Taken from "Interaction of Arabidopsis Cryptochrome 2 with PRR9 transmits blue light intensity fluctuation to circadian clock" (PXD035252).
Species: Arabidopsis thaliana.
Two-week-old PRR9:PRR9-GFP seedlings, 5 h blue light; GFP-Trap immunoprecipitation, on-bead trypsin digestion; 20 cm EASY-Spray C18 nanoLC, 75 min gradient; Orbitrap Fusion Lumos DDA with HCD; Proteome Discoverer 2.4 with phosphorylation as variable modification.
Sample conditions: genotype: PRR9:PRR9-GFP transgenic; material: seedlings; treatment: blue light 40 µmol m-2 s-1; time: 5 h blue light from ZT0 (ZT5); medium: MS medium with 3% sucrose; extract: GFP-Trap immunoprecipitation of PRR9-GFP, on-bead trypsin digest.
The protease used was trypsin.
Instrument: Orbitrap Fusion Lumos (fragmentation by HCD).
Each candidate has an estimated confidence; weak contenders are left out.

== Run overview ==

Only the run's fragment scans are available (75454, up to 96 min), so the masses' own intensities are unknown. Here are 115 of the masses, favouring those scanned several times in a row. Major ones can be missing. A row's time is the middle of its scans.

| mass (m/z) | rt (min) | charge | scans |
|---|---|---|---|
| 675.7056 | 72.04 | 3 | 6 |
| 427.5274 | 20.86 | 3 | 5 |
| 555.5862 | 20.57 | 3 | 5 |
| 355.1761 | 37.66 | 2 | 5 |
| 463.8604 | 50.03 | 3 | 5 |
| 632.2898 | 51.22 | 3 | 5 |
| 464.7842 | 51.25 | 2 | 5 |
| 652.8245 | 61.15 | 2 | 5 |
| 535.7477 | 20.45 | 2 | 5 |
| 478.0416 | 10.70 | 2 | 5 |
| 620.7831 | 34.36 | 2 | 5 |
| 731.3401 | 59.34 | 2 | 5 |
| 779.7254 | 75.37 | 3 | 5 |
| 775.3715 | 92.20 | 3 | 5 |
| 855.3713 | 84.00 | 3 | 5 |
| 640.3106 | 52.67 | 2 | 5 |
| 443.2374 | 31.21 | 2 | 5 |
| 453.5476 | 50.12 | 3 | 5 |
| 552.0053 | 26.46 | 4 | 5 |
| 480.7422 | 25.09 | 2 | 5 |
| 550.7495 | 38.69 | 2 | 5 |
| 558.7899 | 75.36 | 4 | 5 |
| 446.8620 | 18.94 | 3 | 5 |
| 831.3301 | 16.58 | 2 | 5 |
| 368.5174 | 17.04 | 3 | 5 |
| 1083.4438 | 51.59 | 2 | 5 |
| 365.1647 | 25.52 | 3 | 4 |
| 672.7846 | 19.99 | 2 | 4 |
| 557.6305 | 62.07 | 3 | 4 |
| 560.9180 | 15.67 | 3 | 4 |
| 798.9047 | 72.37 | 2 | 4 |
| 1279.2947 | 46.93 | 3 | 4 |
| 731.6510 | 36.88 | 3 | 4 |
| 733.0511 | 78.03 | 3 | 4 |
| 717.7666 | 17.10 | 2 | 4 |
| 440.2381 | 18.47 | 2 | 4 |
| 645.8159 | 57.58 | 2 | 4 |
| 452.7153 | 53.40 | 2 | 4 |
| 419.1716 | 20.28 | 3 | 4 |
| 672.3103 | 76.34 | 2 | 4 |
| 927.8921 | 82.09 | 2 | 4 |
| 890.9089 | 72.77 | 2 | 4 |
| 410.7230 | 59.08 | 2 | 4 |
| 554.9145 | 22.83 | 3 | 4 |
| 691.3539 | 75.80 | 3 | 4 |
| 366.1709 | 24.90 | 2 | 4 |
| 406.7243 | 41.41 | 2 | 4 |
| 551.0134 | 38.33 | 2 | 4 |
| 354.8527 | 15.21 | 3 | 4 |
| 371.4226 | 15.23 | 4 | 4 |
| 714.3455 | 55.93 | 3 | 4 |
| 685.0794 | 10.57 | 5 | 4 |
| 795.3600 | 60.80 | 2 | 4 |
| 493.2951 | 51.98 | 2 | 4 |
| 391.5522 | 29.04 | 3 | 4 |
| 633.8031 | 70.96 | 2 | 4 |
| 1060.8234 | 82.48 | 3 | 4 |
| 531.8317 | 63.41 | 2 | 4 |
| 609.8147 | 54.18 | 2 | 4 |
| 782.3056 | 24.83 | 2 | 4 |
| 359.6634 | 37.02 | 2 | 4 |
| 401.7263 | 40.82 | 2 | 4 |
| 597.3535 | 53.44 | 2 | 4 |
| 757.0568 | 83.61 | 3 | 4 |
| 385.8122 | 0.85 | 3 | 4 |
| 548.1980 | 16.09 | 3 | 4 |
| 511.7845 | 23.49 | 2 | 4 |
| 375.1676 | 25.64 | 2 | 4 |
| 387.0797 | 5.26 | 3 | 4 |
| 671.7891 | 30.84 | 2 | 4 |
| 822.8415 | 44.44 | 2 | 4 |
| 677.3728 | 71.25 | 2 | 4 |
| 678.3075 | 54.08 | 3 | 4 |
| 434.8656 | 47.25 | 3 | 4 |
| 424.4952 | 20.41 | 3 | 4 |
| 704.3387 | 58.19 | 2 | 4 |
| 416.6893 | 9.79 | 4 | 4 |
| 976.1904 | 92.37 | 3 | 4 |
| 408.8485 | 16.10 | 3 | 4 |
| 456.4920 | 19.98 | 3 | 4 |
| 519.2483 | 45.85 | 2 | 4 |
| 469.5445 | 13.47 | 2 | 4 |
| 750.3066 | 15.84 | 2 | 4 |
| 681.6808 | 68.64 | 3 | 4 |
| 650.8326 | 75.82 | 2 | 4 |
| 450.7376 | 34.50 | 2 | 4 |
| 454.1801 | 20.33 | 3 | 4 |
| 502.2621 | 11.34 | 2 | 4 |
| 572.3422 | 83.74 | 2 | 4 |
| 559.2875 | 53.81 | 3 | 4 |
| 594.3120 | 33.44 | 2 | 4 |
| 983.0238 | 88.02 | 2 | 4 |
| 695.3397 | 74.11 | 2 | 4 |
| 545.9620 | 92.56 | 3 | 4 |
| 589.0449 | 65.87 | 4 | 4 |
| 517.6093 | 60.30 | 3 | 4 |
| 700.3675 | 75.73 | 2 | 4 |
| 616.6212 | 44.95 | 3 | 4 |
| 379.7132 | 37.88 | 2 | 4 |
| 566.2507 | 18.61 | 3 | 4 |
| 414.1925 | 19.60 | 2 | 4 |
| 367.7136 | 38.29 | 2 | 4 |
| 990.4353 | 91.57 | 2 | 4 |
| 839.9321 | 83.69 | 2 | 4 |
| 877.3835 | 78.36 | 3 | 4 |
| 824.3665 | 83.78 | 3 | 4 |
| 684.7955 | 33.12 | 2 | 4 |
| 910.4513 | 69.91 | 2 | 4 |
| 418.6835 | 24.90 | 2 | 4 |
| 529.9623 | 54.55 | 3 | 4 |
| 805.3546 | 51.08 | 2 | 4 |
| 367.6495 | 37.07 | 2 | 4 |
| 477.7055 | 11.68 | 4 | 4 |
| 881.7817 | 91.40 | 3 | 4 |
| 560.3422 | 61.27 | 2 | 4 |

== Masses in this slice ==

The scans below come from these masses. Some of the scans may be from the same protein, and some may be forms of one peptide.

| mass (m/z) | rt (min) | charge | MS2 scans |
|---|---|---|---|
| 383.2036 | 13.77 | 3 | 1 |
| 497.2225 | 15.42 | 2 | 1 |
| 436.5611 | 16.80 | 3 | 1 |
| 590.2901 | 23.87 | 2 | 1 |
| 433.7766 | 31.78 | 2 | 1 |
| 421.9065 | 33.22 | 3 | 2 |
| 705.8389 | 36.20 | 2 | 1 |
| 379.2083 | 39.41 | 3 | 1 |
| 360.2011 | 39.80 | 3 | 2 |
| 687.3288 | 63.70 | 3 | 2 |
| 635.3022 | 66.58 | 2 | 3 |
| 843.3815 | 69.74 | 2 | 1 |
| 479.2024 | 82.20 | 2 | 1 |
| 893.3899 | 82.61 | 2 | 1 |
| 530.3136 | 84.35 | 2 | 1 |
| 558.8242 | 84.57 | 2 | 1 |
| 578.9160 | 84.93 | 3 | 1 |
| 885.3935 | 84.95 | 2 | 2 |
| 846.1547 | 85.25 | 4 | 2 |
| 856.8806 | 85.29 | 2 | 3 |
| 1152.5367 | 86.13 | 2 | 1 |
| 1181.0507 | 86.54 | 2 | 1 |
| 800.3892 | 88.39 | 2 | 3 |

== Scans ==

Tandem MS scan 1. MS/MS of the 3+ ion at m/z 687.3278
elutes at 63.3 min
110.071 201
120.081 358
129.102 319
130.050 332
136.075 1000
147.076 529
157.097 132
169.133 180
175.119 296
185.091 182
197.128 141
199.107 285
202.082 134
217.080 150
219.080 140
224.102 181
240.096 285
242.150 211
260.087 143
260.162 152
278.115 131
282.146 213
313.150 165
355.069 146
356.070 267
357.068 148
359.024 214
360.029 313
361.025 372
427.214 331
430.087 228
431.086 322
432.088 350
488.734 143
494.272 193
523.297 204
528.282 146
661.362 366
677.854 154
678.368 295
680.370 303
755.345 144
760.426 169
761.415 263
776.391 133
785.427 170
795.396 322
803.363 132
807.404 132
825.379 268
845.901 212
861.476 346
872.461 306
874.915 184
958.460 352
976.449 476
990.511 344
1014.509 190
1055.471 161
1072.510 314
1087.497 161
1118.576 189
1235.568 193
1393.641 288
Assigned peaks: 120.081 [imm. F]; 129.102 [y1-18]; 136.075 [imm. Y]; 313.150 [b4]; 680.370 [y6]; 795.396 [y7]; 807.404 [b10-18]; 845.901 [y15^2]; 958.460 [y8]; 1055.471 [y9-17]; 1072.510 [y9]; 1235.568 [y10]; 1393.641 [y12]
Peptide: AGPSGPSLSAYNYDSNFGKK
Confidence: 0.90
Protein: Protein FORGETTER 1 (FGT1, F4IF36)

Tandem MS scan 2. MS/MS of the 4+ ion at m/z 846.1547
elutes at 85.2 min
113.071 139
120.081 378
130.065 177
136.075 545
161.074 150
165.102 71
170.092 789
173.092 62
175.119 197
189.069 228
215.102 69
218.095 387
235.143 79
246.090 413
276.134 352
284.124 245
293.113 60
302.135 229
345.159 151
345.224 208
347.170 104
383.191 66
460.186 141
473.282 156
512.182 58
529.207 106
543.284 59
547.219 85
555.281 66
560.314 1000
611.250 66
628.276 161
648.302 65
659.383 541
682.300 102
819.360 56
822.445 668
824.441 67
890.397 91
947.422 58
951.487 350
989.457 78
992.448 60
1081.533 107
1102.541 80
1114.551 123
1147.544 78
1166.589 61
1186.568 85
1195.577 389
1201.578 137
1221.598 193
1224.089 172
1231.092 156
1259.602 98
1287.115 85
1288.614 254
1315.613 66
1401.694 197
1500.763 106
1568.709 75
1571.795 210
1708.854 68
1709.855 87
Assigned peaks: 120.081 [imm. F]; 136.075 [imm. Y]; 161.074 [internal MG-28]; 175.119 [y1]; 189.069 [internal MG]; 215.102 [internal VD]; 218.095 [a2]; 246.090 [b2]; 276.134 [internal FQ]; 284.124 [internal VDS-18]; 293.113 [internal YE]; 302.135 [internal VDS]; 345.159 [b3]; 345.224 [y3]; 347.170 [internal FQA]; 460.186 [b4]; 473.282 [y4]; 529.207 [b5-18]; 543.284 [y5-17]; 547.219 [b5]; 560.314 [y5]; 628.276 [b6-18]; 659.383 [y6]; 822.445 [y7]; 951.487 [y8]; 992.448 [b9]; 1081.533 [y20^2]; 1114.551 [y9]; 1186.568 [y22-18^2]; 1195.577 [y22^2]; 1201.578 [y10]; 1231.092 [y23^2]; 1288.614 [y11]; 1401.694 [y12]; 1500.763 [y13]; 1571.795 [y14]; 1708.854 [y15]; 1709.855 [y15 13C]
Peptide: (+57.02)-GMVDSVFQAPMGTGTHHAVLSSYEYVSQGLR
Confidence: 0.75
Protein: Ribulose bisphosphate carboxylase/oxygenase activase, chloroplastic (RCA, P10896), if the peptide is right

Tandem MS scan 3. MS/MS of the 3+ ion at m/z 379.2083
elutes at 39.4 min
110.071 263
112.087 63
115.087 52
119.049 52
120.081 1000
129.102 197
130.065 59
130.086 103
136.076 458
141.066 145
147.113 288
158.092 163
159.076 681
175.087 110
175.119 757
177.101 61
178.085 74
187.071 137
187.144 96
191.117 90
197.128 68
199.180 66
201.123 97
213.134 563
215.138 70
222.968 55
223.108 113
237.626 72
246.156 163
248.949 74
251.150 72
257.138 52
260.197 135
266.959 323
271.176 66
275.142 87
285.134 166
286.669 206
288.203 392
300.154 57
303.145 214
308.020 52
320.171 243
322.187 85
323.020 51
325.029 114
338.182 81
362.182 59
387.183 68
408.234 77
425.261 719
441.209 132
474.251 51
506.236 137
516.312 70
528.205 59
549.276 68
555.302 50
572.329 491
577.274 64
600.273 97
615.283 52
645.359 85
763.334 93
Assigned peaks: 112.087 [imm. R-17]; 129.102 [y1-18]; 130.086 [y1-17]; 136.076 [imm. Y]; 147.113 [y1]; 187.144 [y3^2]; 260.197 [y2]; 303.145 [b2-17]; 320.171 [b2]; 506.236 [b3]; 549.276 [a4]; 577.274 [b4]; 763.334 [b6]
Peptide: YRE(+57.02)AADLIK
Confidence: 0.90
Protein: Ribulose bisphosphate carboxylase/oxygenase activase, chloroplastic (RCA, P10896)

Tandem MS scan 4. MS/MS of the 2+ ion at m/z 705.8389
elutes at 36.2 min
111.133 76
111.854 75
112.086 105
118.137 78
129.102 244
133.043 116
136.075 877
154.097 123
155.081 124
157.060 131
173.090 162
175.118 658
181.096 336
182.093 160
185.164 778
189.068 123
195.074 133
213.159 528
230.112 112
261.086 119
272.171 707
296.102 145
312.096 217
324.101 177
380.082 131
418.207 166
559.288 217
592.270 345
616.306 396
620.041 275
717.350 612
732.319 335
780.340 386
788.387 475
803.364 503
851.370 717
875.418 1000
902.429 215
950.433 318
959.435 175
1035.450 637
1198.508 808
Assigned peaks: 112.086 [imm. R-17]; 133.043 [imm. C(cam)]; 136.075 [imm. Y]; 155.081 [internal AT-18]; 173.090 [internal AT]; 175.118 [y1]; 185.164 [a2]; 213.159 [b2]; 230.112 [internal ATG]; 272.171 [y2]; 324.101 [internal YC(+57.02)]; 616.306 [y6]; 717.350 [y7]; 788.387 [y8]; 875.418 [y9]; 1035.450 [y10]; 1198.508 [y11]
Peptide: VIYC(+57.02)SATGASEPR
Confidence: 0.99
Protein: Protein FORGETTER 1 (FGT1, F4IF36)

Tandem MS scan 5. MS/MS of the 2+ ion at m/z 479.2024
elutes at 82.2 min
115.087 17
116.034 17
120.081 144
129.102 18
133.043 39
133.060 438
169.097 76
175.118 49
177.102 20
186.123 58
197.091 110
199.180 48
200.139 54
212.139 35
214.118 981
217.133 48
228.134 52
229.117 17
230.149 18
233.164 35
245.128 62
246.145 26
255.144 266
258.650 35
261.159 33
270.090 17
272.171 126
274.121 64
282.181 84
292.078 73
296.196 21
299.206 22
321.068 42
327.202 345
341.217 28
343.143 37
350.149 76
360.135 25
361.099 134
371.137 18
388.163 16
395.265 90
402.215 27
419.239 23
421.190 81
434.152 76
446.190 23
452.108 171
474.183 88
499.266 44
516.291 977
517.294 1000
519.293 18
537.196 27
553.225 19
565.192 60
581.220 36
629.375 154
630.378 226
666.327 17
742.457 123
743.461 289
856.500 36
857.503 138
Assigned peaks: 116.034 [y1-17]; 120.081 [imm. F]; 133.043 [imm. C(cam)]; 133.060 [y1]; 228.134 [y2-18]; 229.117 [y2-17]; 246.145 [y2]; 292.078 [b2]; 452.108 [b3]; 537.196 [a4]; 565.192 [b4]; 666.327 [y5]
Peptide: MC(+57.02)C(+57.02)LFIN
Confidence: 0.70
Protein: Ribulose bisphosphate carboxylase/oxygenase activase, chloroplastic (RCA, P10896), if the peptide is right

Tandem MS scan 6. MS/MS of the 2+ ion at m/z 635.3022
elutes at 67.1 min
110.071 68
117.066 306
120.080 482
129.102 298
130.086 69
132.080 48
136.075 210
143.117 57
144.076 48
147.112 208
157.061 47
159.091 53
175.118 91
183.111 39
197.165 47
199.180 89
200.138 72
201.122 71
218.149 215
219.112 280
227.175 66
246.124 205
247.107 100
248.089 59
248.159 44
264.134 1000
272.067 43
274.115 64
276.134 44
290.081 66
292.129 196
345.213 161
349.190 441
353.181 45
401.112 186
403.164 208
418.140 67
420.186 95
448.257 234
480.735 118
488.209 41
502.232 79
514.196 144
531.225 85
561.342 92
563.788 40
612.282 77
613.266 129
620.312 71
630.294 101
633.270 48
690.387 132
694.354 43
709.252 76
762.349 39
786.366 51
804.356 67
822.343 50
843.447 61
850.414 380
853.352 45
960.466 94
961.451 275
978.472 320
Assigned peaks: 117.066 [a1]; 120.080 [imm. F]; 129.102 [y1-18]; 130.086 [y1-17]; 147.112 [y1]; 200.138 [y2-18]; 201.122 [y2-17]; 218.149 [y2]; 264.134 [a2]; 272.067 [internal C(+57.02)E-18]; 274.115 [b2-18]; 276.134 [internal FQ]; 290.081 [internal C(+57.02)E]; 292.129 [b2]; 349.190 [y3]; 403.164 [b3-17]; 418.140 [internal QC(+57.02)E]; 420.186 [b3]; 448.257 [y4]; 480.735 [y8-18^2]; 502.232 [internal C(+57.02)ELV]; 531.225 [internal QC(+57.02)EL]; 561.342 [y5]; 690.387 [y6]; 709.252 [b5]; 822.343 [b6]; 850.414 [y7]; 960.466 [y8-18]; 961.451 [y8-17]; 978.472 [y8]
Peptide: (+57.02)-SFQC(+57.02)ELVMAK
Confidence: 0.65
Protein: Ribulose bisphosphate carboxylase/oxygenase activase, chloroplastic (RCA, P10896), if the peptide is right

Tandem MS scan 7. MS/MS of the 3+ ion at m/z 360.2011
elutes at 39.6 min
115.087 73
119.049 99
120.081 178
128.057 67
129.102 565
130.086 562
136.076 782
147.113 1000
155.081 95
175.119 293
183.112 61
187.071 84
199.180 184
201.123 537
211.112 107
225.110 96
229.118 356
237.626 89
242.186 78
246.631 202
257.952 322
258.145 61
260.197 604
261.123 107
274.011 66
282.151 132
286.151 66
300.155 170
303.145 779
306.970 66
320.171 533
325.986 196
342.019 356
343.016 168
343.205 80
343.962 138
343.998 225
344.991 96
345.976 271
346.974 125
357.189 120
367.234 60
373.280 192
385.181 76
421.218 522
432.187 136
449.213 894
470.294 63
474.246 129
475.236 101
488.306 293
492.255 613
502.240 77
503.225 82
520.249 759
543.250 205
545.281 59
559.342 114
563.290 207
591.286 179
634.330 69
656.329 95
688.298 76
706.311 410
Against scan 3, this peptide measures about 57.02 Da lighter. Recurring here: scan 3's b2, y1 and y2. Shifted by that mass: scan 3's b3 to 449.213, b4 to 520.249, b6 to 706.311.
Assigned peaks: 129.102 [y1-18]; 130.086 [y1-17]; 136.076 [imm. Y]; 147.113 [y1]; 187.071 [internal AD]; 201.123 [internal DL-28]; 225.110 [b3^2]; 229.118 [internal DL]; 242.186 [y2-18]; 260.197 [y2]; 286.151 [internal RE]; 300.155 [internal ADL]; 303.145 [b2-17]; 320.171 [b2]; 357.189 [internal REA]; 373.280 [y3]; 421.218 [a3]; 432.187 [b3-17]; 449.213 [b3]; 470.294 [y4-18]; 488.306 [y4]; 492.255 [a4]; 502.240 [b4-18]; 503.225 [b4-17]; 520.249 [b4]; 559.342 [y5]; 563.290 [a5]; 591.286 [b5]; 688.298 [b6-18]; 706.311 [b6]
Peptide: YREAADLIK
Confidence: 0.99
Protein: Ribulose bisphosphate carboxylase/oxygenase activase, chloroplastic (RCA, P10896)

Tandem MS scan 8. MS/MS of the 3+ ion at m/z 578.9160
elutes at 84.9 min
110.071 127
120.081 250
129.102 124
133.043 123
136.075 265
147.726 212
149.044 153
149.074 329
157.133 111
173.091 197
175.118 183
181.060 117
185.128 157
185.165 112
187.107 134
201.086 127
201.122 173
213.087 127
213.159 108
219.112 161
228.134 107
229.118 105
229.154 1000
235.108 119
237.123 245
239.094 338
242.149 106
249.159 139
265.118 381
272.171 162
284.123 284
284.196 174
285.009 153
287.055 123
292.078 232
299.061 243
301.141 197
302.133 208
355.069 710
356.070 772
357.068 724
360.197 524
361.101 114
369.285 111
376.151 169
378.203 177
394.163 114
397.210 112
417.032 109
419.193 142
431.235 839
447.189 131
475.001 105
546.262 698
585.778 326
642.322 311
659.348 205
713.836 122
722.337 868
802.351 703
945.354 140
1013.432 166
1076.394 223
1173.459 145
Assigned peaks: 120.081 [imm. F]; 133.043 [imm. C(cam)]; 175.118 [y1]; 292.078 [b2]; 360.197 [y4]; 431.235 [y5]; 447.189 [y9-17^2]; 546.262 [y6]; 585.778 [y11^2]; 642.322 [y12^2]; 659.348 [y7]; 722.337 [y13^2]; 802.351 [y14^2]; 1076.394 [b8]
Peptide: MC(+57.02)C(+57.02)LFINDLDAGAGR and a sodium ion in place of a proton (+21.982 Da), position not fixed by the fragments
Confidence: 0.90
Protein: Ribulose bisphosphate carboxylase/oxygenase activase, chloroplastic (RCA, P10896)

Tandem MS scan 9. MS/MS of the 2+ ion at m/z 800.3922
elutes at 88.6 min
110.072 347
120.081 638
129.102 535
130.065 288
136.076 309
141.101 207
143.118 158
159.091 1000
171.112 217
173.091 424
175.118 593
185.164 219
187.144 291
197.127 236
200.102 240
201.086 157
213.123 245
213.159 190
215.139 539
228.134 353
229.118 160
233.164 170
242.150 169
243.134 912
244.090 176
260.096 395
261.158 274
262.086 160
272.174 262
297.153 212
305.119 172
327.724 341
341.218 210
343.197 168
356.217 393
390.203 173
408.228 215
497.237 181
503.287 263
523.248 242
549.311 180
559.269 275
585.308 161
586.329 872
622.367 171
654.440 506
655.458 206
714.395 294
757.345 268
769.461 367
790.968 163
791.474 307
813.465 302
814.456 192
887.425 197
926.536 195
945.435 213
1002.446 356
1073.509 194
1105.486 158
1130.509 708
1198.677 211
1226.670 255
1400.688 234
Assigned peaks: 120.081 [imm. F]; 129.102 [y1-18]; 143.118 [a2]; 159.091 [imm. W]; 171.112 [b2]; 261.158 [y2]; 408.228 [y3]; 523.248 [y4]; 757.345 [y6]; 945.435 [y8]; 1002.446 [y9]; 1073.509 [y10]; 1130.509 [y11]
Peptide: LGLWGAGTSFSDFNK
Confidence: 0.99
Protein: Protein FORGETTER 1 (FGT1, F4IF36)

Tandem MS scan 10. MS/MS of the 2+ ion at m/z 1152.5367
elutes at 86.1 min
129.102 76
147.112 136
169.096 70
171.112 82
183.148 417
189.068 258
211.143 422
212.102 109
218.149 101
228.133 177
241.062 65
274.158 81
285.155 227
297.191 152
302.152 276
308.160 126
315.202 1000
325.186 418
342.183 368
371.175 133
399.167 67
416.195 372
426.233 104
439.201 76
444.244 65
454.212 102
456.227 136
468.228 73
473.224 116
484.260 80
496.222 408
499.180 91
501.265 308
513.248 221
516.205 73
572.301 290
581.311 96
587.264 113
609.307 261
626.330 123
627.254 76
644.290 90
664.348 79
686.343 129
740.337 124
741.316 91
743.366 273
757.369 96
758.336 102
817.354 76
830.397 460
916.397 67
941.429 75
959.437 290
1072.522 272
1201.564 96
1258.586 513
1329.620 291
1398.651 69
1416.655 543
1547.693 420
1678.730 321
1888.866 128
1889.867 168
Assigned peaks: 129.102 [y1-18]; 147.112 [y1]; 169.096 [internal PA]; 171.112 [internal GI]; 183.148 [internal PI-28]; 189.068 [b2]; 211.143 [internal PI]; 212.102 [internal NP]; 218.149 [y2]; 228.133 [internal IN]; 274.158 [a3]; 285.155 [internal GIN]; 297.191 [y3-18]; 302.152 [b3]; 315.202 [y3]; 325.186 [internal INP]; 342.183 [internal PIM]; 399.167 [b4-17]; 416.195 [b4]; 426.233 [y4-18]; 444.244 [y4]; 456.227 [internal NPIM]; 473.224 [internal PIMM]; 496.222 [b5-17]; 501.265 [y5]; 513.248 [b5]; 572.301 [y6]; 609.307 [b6-17]; 626.330 [b6]; 686.343 [y7]; 740.337 [b7-17]; 743.366 [y8]; 757.369 [b7]; 830.397 [y9]; 941.429 [y10-18]; 959.437 [y10]; 1072.522 [y11]; 1201.564 [y12]; 1258.586 [y13]; 1329.620 [y14]; 1398.651 [y15-18]; 1416.655 [y15]; 1547.693 [y16]; 1678.730 [y17]; 1888.866 [y19]; 1889.867 [y19 13C]
Peptide: MGINPIMMSAGELESGNAGEPAK
Confidence: 0.99
Protein: Ribulose bisphosphate carboxylase/oxygenase activase, chloroplastic (RCA, P10896)

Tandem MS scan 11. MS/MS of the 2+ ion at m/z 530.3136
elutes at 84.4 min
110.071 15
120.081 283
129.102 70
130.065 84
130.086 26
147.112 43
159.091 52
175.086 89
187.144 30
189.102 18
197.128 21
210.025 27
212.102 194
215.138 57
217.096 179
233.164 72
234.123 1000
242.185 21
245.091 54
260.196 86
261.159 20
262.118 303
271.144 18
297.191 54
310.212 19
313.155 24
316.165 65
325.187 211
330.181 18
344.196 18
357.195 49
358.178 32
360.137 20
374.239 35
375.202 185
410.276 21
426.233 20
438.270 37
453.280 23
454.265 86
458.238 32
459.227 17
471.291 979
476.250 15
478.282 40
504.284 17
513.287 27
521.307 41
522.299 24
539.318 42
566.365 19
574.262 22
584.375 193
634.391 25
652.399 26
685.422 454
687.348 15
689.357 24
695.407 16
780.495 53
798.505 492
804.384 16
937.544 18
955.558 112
Assigned peaks: 120.081 [imm. F]; 129.102 [y1-18]; 130.086 [y1-17]; 147.112 [y1]; 187.144 [internal LT-28]; 197.128 [internal LT-18]; 212.102 [internal PN]; 215.138 [internal LT]; 233.164 [internal FL-28]; 234.123 [a2]; 242.185 [y2-18]; 245.091 [b2-17]; 260.196 [y2]; 261.159 [internal FL]; 262.118 [b2]; 325.187 [internal LPN]; 357.195 [b3-18]; 358.178 [b3-17]; 374.239 [y3]; 375.202 [b3]; 426.233 [internal TLPN]; 438.270 [internal LPNI]; 453.280 [y4-18]; 454.265 [y4-17]; 458.238 [b4-18]; 459.227 [b4-17]; 471.291 [y4]; 476.250 [b4]; 521.307 [precursor-18^2]; 584.375 [y5]; 685.422 [y6]; 780.495 [y7-18]; 798.505 [y7]
Peptide: NFLTLPNIK
Confidence: 0.99
Protein: Ribulose bisphosphate carboxylase/oxygenase activase, chloroplastic (RCA, P10896)

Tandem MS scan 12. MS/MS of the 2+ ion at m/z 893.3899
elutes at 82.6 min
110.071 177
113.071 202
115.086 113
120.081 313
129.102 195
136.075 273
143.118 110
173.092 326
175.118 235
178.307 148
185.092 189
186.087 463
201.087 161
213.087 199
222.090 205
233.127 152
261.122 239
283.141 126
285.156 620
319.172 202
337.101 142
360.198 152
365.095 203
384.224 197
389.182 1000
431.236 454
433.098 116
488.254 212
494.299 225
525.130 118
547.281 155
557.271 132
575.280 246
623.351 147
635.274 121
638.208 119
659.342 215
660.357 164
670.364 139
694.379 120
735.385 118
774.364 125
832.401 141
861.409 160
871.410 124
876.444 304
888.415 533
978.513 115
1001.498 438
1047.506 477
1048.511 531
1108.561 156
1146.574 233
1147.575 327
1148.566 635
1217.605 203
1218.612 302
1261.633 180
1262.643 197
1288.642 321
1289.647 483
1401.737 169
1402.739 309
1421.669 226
Against scan 8, this peptide measures about 51.04 Da heavier. Recurring here: that scan's y1, y4, y5 and y7.
Assigned peaks: 120.081 [imm. F]; 175.118 [y1]; 186.087 [internal GAG]; 337.101 [a2]; 360.198 [y4]; 365.095 [b2]; 431.236 [y5]; 525.130 [b3]; 638.208 [b4]; 659.342 [y7]; 774.364 [y8]; 888.415 [y9]; 1001.498 [y10]; 1148.566 [y11]; 1261.633 [y12]; 1262.643 [y12 13C]; 1421.669 [y13]
Peptide: (+57.02)-M(+15.99)C(+57.02)C(+57.02)LFINDLDAGAGR
Confidence: 0.90
Protein: Ribulose bisphosphate carboxylase/oxygenase activase, chloroplastic (RCA, P10896)

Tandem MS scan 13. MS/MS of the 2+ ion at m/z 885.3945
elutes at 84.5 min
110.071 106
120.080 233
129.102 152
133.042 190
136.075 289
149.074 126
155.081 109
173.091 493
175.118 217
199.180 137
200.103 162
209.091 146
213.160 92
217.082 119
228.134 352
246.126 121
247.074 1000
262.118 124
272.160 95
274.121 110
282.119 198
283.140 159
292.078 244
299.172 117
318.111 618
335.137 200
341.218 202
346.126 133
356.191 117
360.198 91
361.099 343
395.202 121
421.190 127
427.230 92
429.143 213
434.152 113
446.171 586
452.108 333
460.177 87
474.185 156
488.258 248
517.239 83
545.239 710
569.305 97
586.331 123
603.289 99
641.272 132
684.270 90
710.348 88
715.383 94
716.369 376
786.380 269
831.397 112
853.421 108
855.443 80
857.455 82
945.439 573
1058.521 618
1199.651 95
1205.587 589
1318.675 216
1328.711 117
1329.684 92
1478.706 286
Assigned peaks: no ion series assigned
Peptide: none found

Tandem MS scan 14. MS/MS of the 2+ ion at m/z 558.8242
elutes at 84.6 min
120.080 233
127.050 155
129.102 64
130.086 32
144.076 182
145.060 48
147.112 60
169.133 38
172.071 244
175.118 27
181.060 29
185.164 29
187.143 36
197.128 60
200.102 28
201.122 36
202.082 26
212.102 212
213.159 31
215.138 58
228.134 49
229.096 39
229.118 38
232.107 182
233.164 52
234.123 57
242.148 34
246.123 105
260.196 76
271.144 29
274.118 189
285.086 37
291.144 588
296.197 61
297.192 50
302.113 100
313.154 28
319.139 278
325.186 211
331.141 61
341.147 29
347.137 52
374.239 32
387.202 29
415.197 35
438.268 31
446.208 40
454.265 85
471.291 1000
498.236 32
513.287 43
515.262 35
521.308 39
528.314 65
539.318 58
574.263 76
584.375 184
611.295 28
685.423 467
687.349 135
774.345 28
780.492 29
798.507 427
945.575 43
Against scan 11, the neutral mass is about 57.02 Da heavier. Recurring here: that scan's y1, y2, y3, y4, y5, y6 and y7. Moved by the same mass: that scan's b2 to 319.139.
Assigned peaks: 120.080 [imm. F]; 129.102 [y1-18]; 130.086 [y1-17]; 144.076 [a1]; 147.112 [y1]; 172.071 [b1]; 187.143 [internal LT-28]; 197.128 [internal LT-18]; 212.102 [internal PN]; 215.138 [internal LT]; 228.134 [internal NI]; 260.196 [y2]; 291.144 [a2]; 302.113 [b2-17]; 319.139 [b2]; 325.186 [internal LPN]; 374.239 [y3]; 415.197 [b3-17]; 438.268 [internal LPNI]; 454.265 [y4-17]; 471.291 [y4]; 515.262 [b4-18]; 584.375 [y5]; 685.423 [y6]; 780.492 [y7-18]; 798.507 [y7]; 945.575 [y8]
Peptide: (+57.02)-NFLTLPNIK
Confidence: 0.80
Protein: Ribulose bisphosphate carboxylase/oxygenase activase, chloroplastic (RCA, P10896), if the peptide is right

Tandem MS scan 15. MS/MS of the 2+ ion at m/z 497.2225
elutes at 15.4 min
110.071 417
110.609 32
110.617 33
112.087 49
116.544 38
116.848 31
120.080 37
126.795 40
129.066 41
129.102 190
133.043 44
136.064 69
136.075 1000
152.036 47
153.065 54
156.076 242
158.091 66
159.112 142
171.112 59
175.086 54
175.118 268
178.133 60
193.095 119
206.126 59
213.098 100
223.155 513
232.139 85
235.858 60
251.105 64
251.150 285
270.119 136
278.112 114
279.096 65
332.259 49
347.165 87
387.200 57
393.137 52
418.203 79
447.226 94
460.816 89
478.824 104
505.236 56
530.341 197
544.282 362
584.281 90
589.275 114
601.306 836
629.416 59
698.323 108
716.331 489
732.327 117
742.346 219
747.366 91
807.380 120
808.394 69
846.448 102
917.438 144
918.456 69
Assigned peaks: 112.087 [imm. R-17]; 136.075 [imm. Y]; 158.091 [y1-17]; 175.118 [y1]; 232.139 [y2]; 278.112 [b3]; 279.096 [internal YD]; 393.137 [b4]; 447.226 [y4]; 544.282 [y5]; 584.281 [y6-17]; 601.306 [y6]; 698.323 [y7-18]; 716.331 [y7]
Peptide: GGYDGPSQGR
Confidence: 0.99
Protein: DNA/RNA-binding protein Alba-like domain-containing protein (AN1_LOCUS6637, A0A654EPD5)

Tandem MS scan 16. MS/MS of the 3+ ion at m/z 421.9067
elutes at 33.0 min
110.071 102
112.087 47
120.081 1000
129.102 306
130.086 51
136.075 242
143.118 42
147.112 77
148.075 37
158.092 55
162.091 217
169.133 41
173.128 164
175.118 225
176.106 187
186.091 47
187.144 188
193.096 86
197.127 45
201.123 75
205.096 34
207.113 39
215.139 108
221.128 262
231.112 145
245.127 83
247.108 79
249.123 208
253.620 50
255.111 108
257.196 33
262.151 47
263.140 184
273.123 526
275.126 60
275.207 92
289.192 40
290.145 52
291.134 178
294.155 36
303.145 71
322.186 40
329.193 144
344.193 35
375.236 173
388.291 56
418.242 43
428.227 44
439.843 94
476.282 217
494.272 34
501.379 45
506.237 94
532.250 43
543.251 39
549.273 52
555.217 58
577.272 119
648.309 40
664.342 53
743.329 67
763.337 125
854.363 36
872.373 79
Assigned peaks: 112.087 [imm. R-17]; 129.102 [y1-18]; 130.086 [y1-17]; 136.075 [imm. Y]; 147.112 [y1]; 253.620 [b3^2]; 257.196 [y2-18]; 275.207 [y2]; 303.145 [b2-17]; 388.291 [y3]; 501.379 [y4]; 506.237 [b3]; 549.273 [a4]; 577.272 [b4]; 648.309 [b5]; 763.337 [b6]
Peptide: YRE(+57.02)AADLIKK
Confidence: 0.25
Also possible: (+57.02)-YREAADLIKK - 0.15
Protein: Ribulose bisphosphate carboxylase/oxygenase activase, chloroplastic (RCA, P10896), if the peptide is right

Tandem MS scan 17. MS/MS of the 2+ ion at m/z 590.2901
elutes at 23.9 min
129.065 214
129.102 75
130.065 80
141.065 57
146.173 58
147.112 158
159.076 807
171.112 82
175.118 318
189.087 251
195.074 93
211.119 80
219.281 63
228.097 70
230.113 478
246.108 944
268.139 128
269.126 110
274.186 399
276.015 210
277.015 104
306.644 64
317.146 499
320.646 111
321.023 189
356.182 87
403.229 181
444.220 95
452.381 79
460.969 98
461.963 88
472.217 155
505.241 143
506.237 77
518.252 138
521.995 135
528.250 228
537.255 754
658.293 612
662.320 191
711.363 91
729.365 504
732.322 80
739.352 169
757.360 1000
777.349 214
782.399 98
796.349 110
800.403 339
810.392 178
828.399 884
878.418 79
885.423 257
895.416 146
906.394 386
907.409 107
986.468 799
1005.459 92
Assigned peaks: 129.065 [b1]; 175.118 [y1]; 268.139 [b2-17]; 274.186 [y2]; 317.146 [y5^2]; 403.229 [y3]; 518.252 [y4]; 662.320 [b5]; 777.349 [b6]; 796.349 [y6]; 895.416 [y7]; 906.394 [b7]; 1005.459 [b8]
Peptide: (+57.02)-ARVYDDEVR
Confidence: 0.70
Protein: Ribulose bisphosphate carboxylase/oxygenase activase, chloroplastic (RCA, P10896), if the peptide is right

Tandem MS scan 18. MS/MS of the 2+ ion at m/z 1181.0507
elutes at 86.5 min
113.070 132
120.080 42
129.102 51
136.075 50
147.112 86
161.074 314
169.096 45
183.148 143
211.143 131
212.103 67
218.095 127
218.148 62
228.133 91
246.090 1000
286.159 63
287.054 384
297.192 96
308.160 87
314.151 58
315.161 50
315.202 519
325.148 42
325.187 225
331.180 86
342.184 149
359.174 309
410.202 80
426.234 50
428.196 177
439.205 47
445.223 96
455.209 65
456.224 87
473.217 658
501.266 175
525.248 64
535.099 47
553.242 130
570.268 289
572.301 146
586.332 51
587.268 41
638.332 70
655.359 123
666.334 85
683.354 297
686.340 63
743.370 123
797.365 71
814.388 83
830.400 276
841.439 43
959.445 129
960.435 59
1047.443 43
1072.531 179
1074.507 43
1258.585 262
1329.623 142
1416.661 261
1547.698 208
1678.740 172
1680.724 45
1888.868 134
Assigned peaks: 129.102 [y1-18]; 147.112 [y1]; 161.074 [a1]; 169.096 [internal PA]; 183.148 [internal PI-28]; 211.143 [internal PI]; 212.103 [internal NP]; 218.095 [a2]; 218.148 [y2]; 228.133 [internal IN]; 246.090 [b2]; 297.192 [y3-18]; 315.202 [y3]; 325.187 [internal INP]; 331.180 [a3]; 342.184 [internal PIM]; 359.174 [b3]; 426.234 [y4-18]; 445.223 [a4]; 455.209 [b4-18]; 456.224 [internal NPIM]; 473.217 [b4]; 501.266 [y5]; 553.242 [b5-17]; 570.268 [b5]; 572.301 [y6]; 655.359 [a6]; 666.334 [b6-17]; 683.354 [b6]; 686.340 [y7]; 743.370 [y8]; 797.365 [b7-17]; 814.388 [b7]; 830.400 [y9]; 959.445 [y10]; 1072.531 [y11]; 1258.585 [y13]; 1329.623 [y14]; 1416.661 [y15]; 1547.698 [y16]; 1678.740 [y17]; 1888.868 [y19]
Peptide: (+57.02)-MGINPIMMSAGELESGNAGEPAK
Confidence: 0.35
Also possible: M(+57.02)GINPIMMSAGELESGNAGEPAK - 0.35
Protein: Ribulose bisphosphate carboxylase/oxygenase activase, chloroplastic (RCA, P10896), if the peptide is right

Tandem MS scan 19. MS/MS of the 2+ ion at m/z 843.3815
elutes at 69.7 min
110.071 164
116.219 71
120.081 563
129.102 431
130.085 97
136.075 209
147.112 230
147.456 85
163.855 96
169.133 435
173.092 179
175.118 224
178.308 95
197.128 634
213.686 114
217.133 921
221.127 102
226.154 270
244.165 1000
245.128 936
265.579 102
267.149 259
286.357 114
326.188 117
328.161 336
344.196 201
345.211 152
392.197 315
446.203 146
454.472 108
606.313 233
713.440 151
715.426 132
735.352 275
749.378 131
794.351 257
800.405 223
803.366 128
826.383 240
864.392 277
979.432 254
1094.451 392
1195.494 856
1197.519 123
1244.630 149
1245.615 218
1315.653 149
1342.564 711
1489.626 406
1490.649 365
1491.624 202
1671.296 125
Assigned peaks: 120.081 [imm. F]; 129.102 [y1-18]; 130.085 [y1-17]; 147.112 [y1]; 169.133 [a2]; 197.128 [b2]; 217.133 [internal PF-28]; 226.154 [y2-18]; 244.165 [y2]; 245.128 [internal PF]; 326.188 [b3-18]; 344.196 [b3]; 345.211 [y3]; 392.197 [internal PFF]; 606.313 [y6]; 735.352 [y7]; 864.392 [y8]; 979.432 [y9]; 1094.451 [y10]; 1195.494 [y11]; 1342.564 [y12]; 1489.626 [y13]
Peptide: VPFFTDDEESSSTPK
Confidence: 0.99
Protein: Nuclear pore complex protein NUP98A (NUP98A, Q8RY25)

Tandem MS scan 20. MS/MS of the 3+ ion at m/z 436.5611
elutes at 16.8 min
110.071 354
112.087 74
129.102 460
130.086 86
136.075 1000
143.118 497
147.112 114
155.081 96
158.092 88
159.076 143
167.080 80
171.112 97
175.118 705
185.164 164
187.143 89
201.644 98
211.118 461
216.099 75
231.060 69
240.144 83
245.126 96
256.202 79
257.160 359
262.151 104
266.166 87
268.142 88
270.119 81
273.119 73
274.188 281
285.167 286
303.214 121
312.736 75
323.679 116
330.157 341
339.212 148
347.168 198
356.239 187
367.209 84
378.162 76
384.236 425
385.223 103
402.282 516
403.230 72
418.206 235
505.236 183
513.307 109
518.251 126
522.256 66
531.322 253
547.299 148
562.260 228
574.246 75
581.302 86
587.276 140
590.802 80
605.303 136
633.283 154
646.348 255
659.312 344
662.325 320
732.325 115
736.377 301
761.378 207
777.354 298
Assigned peaks: 112.087 [imm. R-17]; 129.102 [y1-18]; 130.086 [y1-17]; 136.075 [imm. Y]; 147.112 [y1]; 201.644 [y3^2]; 231.060 [internal DD]; 257.160 [y4-18^2]; 266.166 [y4^2]; 268.142 [b2-17]; 285.167 [b2]; 303.214 [y2]; 323.679 [y5^2]; 356.239 [a3]; 367.209 [b3-17]; 384.236 [b3]; 402.282 [y3]; 531.322 [y4]; 547.299 [b4]; 581.302 [y9-18^2]; 646.348 [y5]; 662.325 [b5]; 761.378 [y6]; 777.354 [b6]
Peptide: (+57.02)-ARVYDDEVRK
Confidence: 0.70
Protein: Ribulose bisphosphate carboxylase/oxygenase activase, chloroplastic (RCA, P10896), if the peptide is right

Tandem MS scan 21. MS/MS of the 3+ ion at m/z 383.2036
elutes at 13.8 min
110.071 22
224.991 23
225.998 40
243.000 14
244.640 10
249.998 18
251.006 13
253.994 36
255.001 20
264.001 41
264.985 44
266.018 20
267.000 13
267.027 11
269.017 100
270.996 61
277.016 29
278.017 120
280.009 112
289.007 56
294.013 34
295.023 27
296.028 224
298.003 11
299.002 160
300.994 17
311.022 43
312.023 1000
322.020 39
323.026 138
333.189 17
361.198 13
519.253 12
Assigned peaks: 110.071 [imm. H]; 333.189 [y3]; 361.198 [b3-18]; 519.253 [y5]
Peptide: HLQHLADGTR
Confidence: 0.60
Protein: Protein FORGETTER 1 (FGT1, F4IF36), if the peptide is right

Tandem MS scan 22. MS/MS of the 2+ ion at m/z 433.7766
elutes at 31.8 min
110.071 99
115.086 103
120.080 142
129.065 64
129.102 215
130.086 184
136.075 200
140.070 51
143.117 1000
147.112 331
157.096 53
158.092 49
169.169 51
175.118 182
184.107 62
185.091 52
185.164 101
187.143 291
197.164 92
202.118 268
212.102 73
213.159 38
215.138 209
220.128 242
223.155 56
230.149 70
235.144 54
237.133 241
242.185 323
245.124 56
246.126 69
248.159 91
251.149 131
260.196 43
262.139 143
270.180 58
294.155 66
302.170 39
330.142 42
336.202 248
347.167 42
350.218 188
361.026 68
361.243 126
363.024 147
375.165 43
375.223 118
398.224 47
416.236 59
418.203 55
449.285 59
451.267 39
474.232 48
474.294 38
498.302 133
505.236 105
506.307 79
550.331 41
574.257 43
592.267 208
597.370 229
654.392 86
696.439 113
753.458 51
Assigned peaks: 110.071 [imm. H]; 129.102 [y1-18]; 130.086 [y1-17]; 143.117 [a1]; 147.112 [y1]; 230.149 [y2-18]; 242.185 [a2]; 248.159 [y2]; 270.180 [b2]; 336.202 [internal VVH]; 350.218 [internal VHI]; 361.243 [y3]; 449.285 [internal VVHI]; 451.267 [internal VHIT]; 498.302 [y4]; 506.307 [b4]; 597.370 [y5]; 696.439 [y6]
Peptide: (+57.02)-LVVHITK
Confidence: 0.70
Protein: Ribulose bisphosphate carboxylase/oxygenase activase, chloroplastic (RCA, P10896), if the peptide is right

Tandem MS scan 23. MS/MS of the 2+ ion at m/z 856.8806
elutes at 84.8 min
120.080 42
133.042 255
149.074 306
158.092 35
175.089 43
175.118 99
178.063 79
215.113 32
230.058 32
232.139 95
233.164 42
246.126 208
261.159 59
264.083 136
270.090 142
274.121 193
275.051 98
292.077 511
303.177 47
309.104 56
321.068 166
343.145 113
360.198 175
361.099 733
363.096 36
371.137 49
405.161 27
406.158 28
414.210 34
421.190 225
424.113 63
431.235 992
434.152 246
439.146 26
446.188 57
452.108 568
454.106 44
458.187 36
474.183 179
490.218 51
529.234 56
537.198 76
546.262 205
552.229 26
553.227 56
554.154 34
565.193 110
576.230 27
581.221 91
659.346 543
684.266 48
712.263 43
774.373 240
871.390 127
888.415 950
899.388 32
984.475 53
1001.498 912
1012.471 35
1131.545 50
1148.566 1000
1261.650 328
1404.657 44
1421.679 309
Relative to scan 8, the neutral mass is about 21.98 Da lighter. The peaks in common include that scan's b2, y1, y4, y5, y6 and y7.
Assigned peaks: 120.080 [imm. F]; 133.042 [imm. C(cam)]; 158.092 [y1-17]; 175.118 [y1]; 215.113 [y2-17]; 232.139 [y2]; 233.164 [internal LF-28]; 246.126 [internal C(+57.02)L-28]; 261.159 [internal LF]; 264.083 [a2]; 274.121 [internal C(+57.02)L]; 292.077 [b2]; 303.177 [y3]; 321.068 [internal C(+57.02)C(+57.02)]; 360.198 [y4]; 414.210 [y5-17]; 421.190 [internal C(+57.02)LF]; 424.113 [a3]; 431.235 [y5]; 434.152 [internal C(+57.02)C(+57.02)L]; 452.108 [b3]; 458.187 [internal NDLD]; 529.234 [y6-17]; 537.198 [a4]; 546.262 [y6]; 565.193 [b4]; 581.221 [internal C(+57.02)C(+57.02)LF]; 659.346 [y7]; 684.266 [a5]; 712.263 [b5]; 774.373 [y8]; 871.390 [y9-17]; 888.415 [y9]; 984.475 [y10-17]; 1001.498 [y10]; 1131.545 [y11-17]; 1148.566 [y11]; 1261.650 [y12]; 1404.657 [y13-17]; 1421.679 [y13]
Peptide: MC(+57.02)C(+57.02)LFINDLDAGAGR
Confidence: 0.99
Protein: Ribulose bisphosphate carboxylase/oxygenase activase, chloroplastic (RCA, P10896)

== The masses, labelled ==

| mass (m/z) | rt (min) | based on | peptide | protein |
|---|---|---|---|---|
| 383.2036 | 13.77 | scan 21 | HLQHLADGTR (uncertain) | FGT1, if the peptide is right |
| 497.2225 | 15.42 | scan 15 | GGYDGPSQGR | DNA/RNA-binding protein Alba-like domain-containing protein (A0A654EPD5) |
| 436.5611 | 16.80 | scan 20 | (+57.02)-ARVYDDEVRK (uncertain) | RCA, if the peptide is right |
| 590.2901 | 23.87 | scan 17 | (+57.02)-ARVYDDEVR (uncertain) | RCA, if the peptide is right |
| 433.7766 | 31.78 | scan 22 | (+57.02)-LVVHITK (uncertain) | RCA, if the peptide is right |
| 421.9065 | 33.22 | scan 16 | YRE(+57.02)AADLIKK (only a guess) | RCA, if the peptide is right |
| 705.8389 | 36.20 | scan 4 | VIYC(+57.02)SATGASEPR | FGT1 |
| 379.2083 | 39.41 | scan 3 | YRE(+57.02)AADLIK | RCA |
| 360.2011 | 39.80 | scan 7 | YREAADLIK | RCA |
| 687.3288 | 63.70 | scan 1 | AGPSGPSLSAYNYDSNFGKK | FGT1 |
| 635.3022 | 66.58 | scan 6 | (+57.02)-SFQC(+57.02)ELVMAK (uncertain) | RCA, if the peptide is right |
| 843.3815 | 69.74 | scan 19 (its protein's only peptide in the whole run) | VPFFTDDEESSSTPK | NUP98A (rests on one peptide) |
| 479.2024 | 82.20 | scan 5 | MC(+57.02)C(+57.02)LFIN (uncertain) | RCA, if the peptide is right |
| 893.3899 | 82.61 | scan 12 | (+57.02)-M(+15.99)C(+57.02)C(+57.02)LFINDLDAGAGR | RCA |
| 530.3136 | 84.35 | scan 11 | NFLTLPNIK | RCA |
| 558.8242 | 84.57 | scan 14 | (+57.02)-NFLTLPNIK (uncertain) | RCA, if the peptide is right |
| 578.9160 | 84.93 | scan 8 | MC(+57.02)C(+57.02)LFINDLDAGAGR with a sodium ion in place of a proton (+21.982 Da) (unlocalised) | RCA |
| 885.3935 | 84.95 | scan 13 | no label | - |
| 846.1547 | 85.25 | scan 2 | (+57.02)-GMVDSVFQAPMGTGTHHAVLSSYEYVSQGLR (uncertain) | RCA, if the peptide is right |
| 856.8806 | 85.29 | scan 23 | MC(+57.02)C(+57.02)LFINDLDAGAGR | RCA |
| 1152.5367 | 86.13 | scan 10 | MGINPIMMSAGELESGNAGEPAK | RCA |
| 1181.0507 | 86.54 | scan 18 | (+57.02)-MGINPIMMSAGELESGNAGEPAK (only a guess) | RCA, if the peptide is right |
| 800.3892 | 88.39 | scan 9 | LGLWGAGTSFSDFNK | FGT1 |

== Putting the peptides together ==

- Scans 1, 4 and 9: 3 peptides of Protein FORGETTER 1 (FGT1, F4IF36). These scans cover residues 425-437, 445-459 and 937-956 of its 1295 residues. Scan 21 may belong here too.
- Scans 3, 7, 8, 10, 11, 12 and 23: 4 peptides of Ribulose bisphosphate carboxylase/oxygenase activase, chloroplastic (RCA, P10896). These scans cover residues 148-156, 182-204, 210-218 and 222-236 of its 474 residues. Scans 2, 5, 6, 14, 16, 17, 18, 20 and 22 may belong here too.